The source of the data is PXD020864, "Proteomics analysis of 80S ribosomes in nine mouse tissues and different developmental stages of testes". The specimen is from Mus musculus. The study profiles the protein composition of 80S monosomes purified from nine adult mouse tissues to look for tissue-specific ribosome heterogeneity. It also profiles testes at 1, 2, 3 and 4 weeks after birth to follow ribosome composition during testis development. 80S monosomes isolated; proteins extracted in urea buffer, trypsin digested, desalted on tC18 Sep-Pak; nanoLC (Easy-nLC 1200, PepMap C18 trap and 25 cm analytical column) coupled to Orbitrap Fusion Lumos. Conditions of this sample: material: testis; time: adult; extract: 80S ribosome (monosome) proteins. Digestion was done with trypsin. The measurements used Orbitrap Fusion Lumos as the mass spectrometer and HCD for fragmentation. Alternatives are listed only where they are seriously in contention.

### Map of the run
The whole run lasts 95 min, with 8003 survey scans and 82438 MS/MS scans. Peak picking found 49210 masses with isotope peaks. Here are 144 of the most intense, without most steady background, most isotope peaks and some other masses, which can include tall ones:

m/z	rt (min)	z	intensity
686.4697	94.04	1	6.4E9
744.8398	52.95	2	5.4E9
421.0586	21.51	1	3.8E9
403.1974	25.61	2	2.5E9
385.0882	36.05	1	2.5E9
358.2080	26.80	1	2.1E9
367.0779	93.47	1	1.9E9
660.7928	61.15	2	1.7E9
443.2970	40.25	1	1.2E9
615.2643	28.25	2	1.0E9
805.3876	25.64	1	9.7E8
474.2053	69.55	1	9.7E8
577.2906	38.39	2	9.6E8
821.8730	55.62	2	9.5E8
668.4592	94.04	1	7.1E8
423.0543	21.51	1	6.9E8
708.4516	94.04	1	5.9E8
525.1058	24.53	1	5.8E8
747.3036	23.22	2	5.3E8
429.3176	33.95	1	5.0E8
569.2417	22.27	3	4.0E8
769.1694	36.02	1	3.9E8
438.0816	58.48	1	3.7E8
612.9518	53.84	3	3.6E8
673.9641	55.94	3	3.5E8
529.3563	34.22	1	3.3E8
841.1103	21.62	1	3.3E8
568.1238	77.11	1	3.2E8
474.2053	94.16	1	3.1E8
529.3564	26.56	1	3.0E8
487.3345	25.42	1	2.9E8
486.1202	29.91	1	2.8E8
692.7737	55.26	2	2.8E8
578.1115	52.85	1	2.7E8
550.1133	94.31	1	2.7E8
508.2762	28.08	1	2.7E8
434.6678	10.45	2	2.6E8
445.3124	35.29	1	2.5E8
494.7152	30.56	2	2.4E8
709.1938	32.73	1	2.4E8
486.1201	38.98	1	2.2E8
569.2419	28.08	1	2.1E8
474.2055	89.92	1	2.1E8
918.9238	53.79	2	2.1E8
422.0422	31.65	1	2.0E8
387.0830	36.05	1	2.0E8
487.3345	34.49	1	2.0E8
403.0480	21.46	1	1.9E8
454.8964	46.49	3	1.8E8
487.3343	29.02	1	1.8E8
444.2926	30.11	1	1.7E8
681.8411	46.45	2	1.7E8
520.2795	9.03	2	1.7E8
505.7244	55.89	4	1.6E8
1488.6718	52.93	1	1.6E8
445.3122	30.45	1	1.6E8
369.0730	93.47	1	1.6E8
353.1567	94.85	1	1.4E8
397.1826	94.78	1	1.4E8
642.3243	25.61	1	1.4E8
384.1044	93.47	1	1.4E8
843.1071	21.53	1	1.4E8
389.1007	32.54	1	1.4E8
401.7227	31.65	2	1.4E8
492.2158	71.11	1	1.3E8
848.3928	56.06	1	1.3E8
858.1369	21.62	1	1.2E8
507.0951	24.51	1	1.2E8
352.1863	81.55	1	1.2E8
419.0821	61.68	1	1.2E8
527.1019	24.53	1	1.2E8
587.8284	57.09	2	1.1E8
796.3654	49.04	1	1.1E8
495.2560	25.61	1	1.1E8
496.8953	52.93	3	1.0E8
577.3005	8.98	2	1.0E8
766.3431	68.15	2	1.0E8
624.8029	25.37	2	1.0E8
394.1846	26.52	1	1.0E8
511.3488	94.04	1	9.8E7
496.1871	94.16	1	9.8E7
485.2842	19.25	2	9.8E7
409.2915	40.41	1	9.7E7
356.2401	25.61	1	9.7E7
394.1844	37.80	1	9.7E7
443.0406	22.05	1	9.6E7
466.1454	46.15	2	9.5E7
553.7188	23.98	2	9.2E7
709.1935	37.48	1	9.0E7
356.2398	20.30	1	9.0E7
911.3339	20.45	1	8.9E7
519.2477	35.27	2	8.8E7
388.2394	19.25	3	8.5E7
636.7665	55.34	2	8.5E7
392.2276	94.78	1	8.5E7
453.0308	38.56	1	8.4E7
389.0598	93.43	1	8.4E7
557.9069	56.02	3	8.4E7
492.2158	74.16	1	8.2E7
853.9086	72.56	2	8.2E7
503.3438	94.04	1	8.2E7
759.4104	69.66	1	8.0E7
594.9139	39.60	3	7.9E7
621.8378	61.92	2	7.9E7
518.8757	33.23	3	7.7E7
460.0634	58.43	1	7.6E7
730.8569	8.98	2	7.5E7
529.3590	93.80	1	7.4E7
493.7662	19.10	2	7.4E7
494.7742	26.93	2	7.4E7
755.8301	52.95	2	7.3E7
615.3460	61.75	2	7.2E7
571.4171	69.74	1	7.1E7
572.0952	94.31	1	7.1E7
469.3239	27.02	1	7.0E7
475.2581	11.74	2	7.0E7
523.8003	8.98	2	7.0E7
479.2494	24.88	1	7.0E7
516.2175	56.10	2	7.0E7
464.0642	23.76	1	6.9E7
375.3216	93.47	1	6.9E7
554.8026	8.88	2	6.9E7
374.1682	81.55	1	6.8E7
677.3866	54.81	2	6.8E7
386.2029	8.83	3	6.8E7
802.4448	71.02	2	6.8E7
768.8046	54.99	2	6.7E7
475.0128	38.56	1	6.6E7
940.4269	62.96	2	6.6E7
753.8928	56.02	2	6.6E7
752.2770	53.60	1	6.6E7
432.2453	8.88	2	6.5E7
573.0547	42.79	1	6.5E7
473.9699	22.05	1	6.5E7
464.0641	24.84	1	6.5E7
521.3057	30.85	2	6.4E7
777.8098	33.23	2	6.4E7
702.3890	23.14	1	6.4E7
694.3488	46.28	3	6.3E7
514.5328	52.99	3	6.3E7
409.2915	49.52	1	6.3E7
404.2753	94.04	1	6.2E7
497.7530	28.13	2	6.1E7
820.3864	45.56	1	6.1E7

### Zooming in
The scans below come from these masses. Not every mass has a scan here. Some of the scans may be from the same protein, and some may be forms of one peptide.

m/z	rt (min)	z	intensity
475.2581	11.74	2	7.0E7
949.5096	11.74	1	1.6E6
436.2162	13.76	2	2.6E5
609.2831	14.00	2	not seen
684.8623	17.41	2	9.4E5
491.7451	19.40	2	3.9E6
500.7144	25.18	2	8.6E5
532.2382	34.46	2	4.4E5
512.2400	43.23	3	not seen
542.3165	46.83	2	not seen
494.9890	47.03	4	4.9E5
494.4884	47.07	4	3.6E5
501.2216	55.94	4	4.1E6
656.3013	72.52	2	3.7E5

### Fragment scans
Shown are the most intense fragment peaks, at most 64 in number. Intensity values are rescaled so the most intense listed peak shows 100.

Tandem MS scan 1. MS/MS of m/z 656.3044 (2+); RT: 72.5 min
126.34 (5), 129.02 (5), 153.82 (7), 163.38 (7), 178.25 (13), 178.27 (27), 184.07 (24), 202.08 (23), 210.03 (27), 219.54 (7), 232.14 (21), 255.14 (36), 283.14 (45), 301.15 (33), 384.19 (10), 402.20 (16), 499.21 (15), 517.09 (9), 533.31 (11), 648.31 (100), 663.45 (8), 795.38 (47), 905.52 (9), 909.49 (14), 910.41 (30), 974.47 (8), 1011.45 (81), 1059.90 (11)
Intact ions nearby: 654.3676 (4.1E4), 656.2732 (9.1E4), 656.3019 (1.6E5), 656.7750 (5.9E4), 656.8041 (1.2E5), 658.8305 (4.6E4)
Rank 1: [+43.0058]-GTVTDFPGFDGR
P(correct): 0.85
Close rivals: other, probability 0.15
Peak annotations: b2-H2O+ 184.07, b2+ 202.08, y2+ 232.14, b3-H2O+ 283.14, b3+ 301.15, b4-H2O+ 384.19, b4+ 402.20, b5-H2O+ 499.21, y6+ 648.31, y7+ 795.38, y8+ 910.41, y9+ 1011.45

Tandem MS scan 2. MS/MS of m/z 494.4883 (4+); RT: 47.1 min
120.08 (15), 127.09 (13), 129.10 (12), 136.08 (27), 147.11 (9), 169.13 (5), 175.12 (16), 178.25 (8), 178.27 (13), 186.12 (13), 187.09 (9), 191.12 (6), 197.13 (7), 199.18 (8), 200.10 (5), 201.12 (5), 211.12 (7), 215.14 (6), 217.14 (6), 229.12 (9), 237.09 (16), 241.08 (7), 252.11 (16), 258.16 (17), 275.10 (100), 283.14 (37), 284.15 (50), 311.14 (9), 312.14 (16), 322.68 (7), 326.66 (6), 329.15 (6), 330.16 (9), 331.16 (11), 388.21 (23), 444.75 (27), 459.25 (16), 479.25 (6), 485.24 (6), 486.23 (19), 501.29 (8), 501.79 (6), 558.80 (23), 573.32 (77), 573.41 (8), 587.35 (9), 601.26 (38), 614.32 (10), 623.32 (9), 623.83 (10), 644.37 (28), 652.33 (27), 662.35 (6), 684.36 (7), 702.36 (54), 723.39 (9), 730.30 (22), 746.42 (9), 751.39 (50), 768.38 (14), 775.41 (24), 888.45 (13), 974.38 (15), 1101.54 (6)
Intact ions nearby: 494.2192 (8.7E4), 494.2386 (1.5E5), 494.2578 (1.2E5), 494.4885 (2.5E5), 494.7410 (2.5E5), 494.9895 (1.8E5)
Rank 1: AREEDEEDLLMGKFHR
P(correct): 0.99
Peak annotations: F immonium 120.08, y1+ 175.12, b2-NH3+ 211.12, y5++ 322.68, y6++ 388.21, y7++ 444.75, y3+ 459.25, b4+ 486.23, y8++ 501.29, y9++ 558.80, y4+ 587.35, b5+ 601.26, y10-H2O++ 614.32, y10++ 623.32, y5+ 644.37, b6+ 730.30, y6+ 775.41, b8+ 974.38

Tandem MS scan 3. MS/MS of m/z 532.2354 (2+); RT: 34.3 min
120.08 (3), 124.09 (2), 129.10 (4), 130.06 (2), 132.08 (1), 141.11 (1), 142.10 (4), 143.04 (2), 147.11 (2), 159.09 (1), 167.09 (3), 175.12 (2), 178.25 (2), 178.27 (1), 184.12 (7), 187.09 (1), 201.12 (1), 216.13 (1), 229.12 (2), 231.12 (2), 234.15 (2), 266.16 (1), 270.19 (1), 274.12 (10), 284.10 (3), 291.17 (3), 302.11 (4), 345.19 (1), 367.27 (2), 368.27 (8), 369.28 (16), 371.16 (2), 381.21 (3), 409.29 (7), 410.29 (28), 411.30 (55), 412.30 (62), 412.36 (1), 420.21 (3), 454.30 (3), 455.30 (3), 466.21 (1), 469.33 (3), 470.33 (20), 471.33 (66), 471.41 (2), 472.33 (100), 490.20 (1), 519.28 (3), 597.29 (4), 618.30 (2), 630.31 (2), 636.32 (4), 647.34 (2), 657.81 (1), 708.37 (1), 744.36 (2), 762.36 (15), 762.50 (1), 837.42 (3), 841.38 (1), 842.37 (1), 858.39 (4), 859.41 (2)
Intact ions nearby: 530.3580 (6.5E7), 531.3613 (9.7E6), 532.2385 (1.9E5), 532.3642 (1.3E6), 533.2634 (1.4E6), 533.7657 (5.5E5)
Rank 1: DWDQVEGSK
P(correct): 0.90
Peak annotations: y1-H2O+ 129.10, y1+ 147.11, W immonium 159.09, y2-H2O+ 216.13, y2+ 234.15, a2+ 274.12, b2-H2O+ 284.10, y3+ 291.17, b2+ 302.11, y4+ 420.21, y8-NH3++ 466.21, y5+ 519.28, y6-NH3+ 630.31, y6+ 647.34, y7-H2O+ 744.36, y7+ 762.36

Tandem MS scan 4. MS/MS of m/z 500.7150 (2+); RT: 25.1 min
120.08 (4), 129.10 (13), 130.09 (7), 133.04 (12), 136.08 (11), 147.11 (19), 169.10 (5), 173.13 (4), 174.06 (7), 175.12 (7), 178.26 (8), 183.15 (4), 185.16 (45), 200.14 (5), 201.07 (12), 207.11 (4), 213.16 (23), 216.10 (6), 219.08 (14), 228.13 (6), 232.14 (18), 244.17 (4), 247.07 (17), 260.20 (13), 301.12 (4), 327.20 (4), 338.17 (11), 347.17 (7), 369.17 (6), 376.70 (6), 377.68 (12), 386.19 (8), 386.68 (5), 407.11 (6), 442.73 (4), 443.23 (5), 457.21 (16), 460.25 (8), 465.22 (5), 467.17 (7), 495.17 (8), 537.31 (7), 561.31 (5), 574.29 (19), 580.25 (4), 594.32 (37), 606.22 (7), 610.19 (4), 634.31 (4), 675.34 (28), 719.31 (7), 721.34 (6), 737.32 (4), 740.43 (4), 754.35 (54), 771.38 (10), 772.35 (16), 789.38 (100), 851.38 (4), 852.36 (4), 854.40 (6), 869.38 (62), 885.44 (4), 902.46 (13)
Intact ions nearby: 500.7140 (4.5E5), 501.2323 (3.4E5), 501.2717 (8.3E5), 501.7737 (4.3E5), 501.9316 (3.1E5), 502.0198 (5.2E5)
Rank 1: MDC[+57.0215]GGGYIK
P(correct): 0.99
Peak annotations: y1-H2O+ 129.10, y1-NH3+ 130.09, C(cam) immonium 133.04, Y immonium 136.08, y1+ 147.11, a2+ 219.08, b2+ 247.07, y2+ 260.20, y7-NH3++ 369.17, y7++ 377.68, b3+ 407.11, y6+ 594.32, y7-NH3+ 737.32, y7+ 754.35, y8-NH3+ 852.36, y8+ 869.38

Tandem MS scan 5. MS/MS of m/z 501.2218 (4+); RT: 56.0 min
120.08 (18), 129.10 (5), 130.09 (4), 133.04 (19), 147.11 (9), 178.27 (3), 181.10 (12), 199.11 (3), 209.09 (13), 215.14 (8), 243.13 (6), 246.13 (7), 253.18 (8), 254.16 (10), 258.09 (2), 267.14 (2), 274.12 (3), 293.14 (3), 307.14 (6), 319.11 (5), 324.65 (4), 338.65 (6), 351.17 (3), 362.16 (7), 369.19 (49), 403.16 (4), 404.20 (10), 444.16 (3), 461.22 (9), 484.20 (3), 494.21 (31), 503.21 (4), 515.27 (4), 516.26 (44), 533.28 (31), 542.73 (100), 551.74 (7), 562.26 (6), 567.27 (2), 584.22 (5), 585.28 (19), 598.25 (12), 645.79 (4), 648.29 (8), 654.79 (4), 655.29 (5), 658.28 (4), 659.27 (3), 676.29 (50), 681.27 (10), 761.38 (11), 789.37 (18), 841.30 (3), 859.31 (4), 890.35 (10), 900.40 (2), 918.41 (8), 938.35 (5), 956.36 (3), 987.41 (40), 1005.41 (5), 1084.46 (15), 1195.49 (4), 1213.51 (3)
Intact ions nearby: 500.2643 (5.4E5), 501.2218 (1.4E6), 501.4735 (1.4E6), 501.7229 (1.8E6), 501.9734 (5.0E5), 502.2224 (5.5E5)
Rank 1: no reliable match

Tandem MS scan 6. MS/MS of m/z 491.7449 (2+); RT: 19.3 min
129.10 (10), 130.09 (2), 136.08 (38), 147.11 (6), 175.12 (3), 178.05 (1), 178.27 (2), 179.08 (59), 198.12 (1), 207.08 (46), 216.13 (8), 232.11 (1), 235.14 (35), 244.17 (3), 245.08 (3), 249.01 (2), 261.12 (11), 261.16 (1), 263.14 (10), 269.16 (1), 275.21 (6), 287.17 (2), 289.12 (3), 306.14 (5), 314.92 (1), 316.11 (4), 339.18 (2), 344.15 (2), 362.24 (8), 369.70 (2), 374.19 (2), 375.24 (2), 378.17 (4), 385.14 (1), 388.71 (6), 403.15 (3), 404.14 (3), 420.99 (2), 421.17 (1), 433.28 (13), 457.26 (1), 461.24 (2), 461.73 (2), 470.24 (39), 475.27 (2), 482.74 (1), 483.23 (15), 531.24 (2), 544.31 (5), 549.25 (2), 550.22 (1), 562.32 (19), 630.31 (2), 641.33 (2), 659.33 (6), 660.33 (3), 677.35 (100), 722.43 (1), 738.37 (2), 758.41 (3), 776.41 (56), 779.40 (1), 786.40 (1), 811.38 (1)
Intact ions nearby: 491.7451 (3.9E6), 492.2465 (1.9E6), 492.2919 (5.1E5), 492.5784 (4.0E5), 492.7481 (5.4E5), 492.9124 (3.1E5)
Rank 1: [+43.0058]-YVDEASKK
P(correct): 0.80
Close rivals: other, probability 0.20
Peak annotations: y1-H2O+ 129.10, y1-NH3+ 130.09, Y immonium 136.08, y1+ 147.11, a1+ 179.08, SK-H2O internal 198.12, b1+ 207.08, SK internal 216.13, DE internal 245.08, ASK-H2O internal 269.16, y2+ 275.21, ASK internal 287.17, b2+ 306.14, DEA internal 316.11, y6++ 339.18, VDE internal 344.15, y3+ 362.24, y7++ 388.71, DEAS internal 403.15, b3+ 421.17, y4+ 433.28, precursor-H2O++ 482.74, precursor-NH3++ 483.23, y5-H2O+ 544.31, y5+ 562.32, y6-H2O+ 659.33, y6+ 677.35, y7-H2O+ 758.41, y7+ 776.41

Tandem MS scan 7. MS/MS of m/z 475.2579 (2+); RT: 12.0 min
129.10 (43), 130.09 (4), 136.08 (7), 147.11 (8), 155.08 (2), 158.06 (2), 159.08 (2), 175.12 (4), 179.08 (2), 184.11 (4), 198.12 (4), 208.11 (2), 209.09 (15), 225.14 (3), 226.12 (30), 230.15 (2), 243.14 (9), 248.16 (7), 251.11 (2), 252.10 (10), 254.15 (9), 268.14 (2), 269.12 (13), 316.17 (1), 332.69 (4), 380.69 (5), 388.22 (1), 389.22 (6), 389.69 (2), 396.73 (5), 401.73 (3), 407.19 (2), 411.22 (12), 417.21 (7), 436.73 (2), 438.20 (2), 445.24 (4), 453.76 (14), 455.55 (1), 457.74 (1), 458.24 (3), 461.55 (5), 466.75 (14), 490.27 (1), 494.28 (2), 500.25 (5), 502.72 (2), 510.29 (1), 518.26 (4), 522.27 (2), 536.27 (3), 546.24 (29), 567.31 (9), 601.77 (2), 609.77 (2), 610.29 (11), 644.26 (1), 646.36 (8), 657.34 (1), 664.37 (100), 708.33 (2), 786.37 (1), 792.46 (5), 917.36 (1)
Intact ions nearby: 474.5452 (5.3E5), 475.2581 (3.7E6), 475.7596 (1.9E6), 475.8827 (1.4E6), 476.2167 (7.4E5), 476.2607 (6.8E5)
Rank 1: [+43.0058]-NKPGVYTK
P(correct): 0.90
Peak annotations: y1-H2O+ 129.10, y1-NH3+ 130.09, Y immonium 136.08, y1+ 147.11, PG internal 155.08, b1+ 158.06, y2-H2O+ 230.15, y2+ 248.16, PGV internal 254.15, b2-H2O+ 268.14, b2-NH3+ 269.12, y6++ 332.69, y7-NH3++ 388.22, y7++ 396.73, y3+ 411.22, PGVY internal 417.21, precursor-NH3++ 466.75, y4+ 510.29, PGVYT internal 518.26, b5-NH3+ 522.27, y5+ 567.31, y6-H2O+ 646.36, y6+ 664.37, b7-NH3+ 786.37, y7+ 792.46

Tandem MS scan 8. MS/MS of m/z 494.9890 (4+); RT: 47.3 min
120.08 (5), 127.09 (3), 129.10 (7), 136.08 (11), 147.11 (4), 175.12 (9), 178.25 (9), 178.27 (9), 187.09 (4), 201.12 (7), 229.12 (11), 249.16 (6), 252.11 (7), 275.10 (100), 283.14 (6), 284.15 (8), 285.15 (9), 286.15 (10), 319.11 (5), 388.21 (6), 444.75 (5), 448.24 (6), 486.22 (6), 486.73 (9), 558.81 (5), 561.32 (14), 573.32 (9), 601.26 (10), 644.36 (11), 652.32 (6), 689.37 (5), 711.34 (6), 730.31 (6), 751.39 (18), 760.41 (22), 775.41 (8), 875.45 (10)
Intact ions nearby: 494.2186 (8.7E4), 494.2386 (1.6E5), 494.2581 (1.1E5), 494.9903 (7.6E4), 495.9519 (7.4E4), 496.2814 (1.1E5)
Rank 1: AREEDEEDLLMGKFHR via the M+2 peak
P(correct): 0.99
Peak annotations: F immonium 120.08, y1+ 175.12, y6++ 388.21, y7++ 444.75, b4+ 486.22, y9++ 558.81, b5+ 601.26, y5+ 644.36, b6+ 730.31, y6+ 775.41

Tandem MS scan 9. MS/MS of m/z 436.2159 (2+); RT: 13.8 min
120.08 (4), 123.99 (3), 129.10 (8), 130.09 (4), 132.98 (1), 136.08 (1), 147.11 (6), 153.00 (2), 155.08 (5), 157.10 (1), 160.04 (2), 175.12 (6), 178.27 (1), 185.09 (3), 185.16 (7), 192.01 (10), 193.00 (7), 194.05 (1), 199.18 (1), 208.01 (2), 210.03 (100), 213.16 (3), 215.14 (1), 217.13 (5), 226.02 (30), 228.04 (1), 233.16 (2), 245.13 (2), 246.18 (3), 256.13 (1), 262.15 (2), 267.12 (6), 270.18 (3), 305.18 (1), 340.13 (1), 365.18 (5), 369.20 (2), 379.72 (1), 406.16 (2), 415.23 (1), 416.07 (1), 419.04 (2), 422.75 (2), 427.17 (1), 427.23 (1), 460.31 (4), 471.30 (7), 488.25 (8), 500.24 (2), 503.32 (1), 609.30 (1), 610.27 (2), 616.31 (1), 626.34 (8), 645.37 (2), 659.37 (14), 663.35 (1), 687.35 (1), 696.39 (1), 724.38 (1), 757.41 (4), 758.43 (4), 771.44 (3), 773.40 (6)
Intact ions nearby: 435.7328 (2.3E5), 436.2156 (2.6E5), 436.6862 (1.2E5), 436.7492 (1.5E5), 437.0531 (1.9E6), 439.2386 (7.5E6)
Rank 1: [+42.0106]-AAAQPESR
P(correct): 0.90
Peak annotations: a2+ 157.10, y1+ 175.12, b2+ 185.09, y2-NH3+ 245.13, b3+ 256.13, y2+ 262.15, y4+ 488.25, y5+ 616.31, y6+ 687.35

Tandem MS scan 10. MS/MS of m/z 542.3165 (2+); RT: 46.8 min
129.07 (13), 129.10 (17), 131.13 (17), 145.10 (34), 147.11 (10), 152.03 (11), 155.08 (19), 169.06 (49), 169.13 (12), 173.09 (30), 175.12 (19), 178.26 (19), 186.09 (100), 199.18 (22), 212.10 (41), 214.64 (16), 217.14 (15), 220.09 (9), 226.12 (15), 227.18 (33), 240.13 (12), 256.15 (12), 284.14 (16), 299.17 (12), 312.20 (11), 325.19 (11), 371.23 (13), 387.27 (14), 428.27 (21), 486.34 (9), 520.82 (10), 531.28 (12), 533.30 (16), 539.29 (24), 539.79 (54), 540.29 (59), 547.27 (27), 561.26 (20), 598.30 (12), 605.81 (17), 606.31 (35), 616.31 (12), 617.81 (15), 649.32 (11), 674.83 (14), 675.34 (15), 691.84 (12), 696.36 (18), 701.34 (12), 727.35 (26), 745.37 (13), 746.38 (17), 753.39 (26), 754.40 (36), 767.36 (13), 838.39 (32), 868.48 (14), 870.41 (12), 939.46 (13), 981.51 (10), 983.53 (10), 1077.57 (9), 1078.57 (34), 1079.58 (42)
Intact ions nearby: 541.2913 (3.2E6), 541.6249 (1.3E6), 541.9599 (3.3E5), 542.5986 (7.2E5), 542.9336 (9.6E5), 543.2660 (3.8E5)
Rank 1: unassigned

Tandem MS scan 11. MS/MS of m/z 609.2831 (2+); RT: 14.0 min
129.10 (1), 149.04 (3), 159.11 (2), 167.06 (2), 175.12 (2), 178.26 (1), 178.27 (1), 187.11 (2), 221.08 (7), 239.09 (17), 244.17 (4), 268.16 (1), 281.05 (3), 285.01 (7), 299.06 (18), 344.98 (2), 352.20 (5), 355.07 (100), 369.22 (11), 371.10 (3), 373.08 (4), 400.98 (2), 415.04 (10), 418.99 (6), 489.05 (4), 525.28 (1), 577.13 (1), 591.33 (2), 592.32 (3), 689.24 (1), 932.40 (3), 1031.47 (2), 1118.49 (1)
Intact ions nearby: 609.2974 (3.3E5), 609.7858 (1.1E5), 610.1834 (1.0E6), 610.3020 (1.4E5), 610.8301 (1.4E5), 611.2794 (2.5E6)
Rank 1: VSVSEQDGGDPK
P(correct): 0.90
Peak annotations: y1-H2O+ 129.10, a2+ 159.11, b2+ 187.11, y2+ 244.17, b3-H2O+ 268.16, y9+ 932.40, y10+ 1031.47, y11+ 1118.49

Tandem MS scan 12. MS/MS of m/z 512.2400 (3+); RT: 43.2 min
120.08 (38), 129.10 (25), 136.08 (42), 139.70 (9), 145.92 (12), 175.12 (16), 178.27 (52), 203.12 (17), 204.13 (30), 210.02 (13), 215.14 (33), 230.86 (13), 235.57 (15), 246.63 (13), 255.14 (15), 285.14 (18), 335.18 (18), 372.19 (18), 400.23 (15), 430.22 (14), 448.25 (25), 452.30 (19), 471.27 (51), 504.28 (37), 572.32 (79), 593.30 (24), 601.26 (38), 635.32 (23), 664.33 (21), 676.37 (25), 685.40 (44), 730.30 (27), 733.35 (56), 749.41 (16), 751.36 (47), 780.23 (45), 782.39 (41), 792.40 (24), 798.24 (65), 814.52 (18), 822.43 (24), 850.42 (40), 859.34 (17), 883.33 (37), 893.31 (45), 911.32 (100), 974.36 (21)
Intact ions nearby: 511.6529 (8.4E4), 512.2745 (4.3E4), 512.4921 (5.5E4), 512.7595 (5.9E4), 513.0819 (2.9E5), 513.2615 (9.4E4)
Compared with scan 2, the neutral mass is about 440.23 Da lighter. Shared peaks include that scan's b5+, b6+ and b8+. Shifted by that mass: that scan's y5+ to 204.13 (y2+ here), y6+ to 335.18 (y3+ here).
Rank 1: AREEDEEDLLMGK
P(correct): 0.90
Peak annotations: y1-H2O+ 129.10, y2+ 204.13, y3+ 335.18, b5+ 601.26, y6+ 676.37, b6+ 730.30, b7+ 859.34, b8+ 974.36
Apparently also in the isolation window: RC[+57.0215]LYASVLTAQPR, charge 3, m/z 512.28; its peaks: y1+ 175.12, y3+ 400.23, b3+ 430.22, y4+ 471.27, y5+ 572.32, y6+ 685.40, b7+ 850.42

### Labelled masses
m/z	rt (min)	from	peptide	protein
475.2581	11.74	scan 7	[+43.0058]-NKPGVYTK	PRSS1 of Bos taurus, a contaminant
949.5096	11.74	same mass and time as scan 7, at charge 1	[+43.0058]-NKPGVYTK	PRSS1 of Bos taurus, a contaminant
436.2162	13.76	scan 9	[+42.0106]-AAAQPESR	Rnf114
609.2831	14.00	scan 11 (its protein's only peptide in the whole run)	VSVSEQDGGDPK	Suco (rests on one peptide)
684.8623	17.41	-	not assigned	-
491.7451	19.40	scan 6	[+43.0058]-YVDEASKK (uncertain)	Rps16, if the peptide is right
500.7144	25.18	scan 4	MDC[+57.0215]GGGYIK	Calr3
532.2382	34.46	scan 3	DWDQVEGSK	Calr3
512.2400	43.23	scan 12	AREEDEEDLLMGK	Calr3
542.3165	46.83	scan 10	not assigned	-
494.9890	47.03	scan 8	AREEDEEDLLMGKFHR via the M+2 peak	Calr3
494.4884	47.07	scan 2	AREEDEEDLLMGKFHR	Calr3
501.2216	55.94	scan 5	not assigned	-
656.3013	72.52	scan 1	[+43.0058]-GTVTDFPGFDGR	Anxa5

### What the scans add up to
- Scans 2, 3, 4, 8 and 12: 4 peptides of Calreticulin-3 (Calr3, Q9D9Q6). These scans cover residues 103-111, 217-225 and 352-367 of its 380 residues.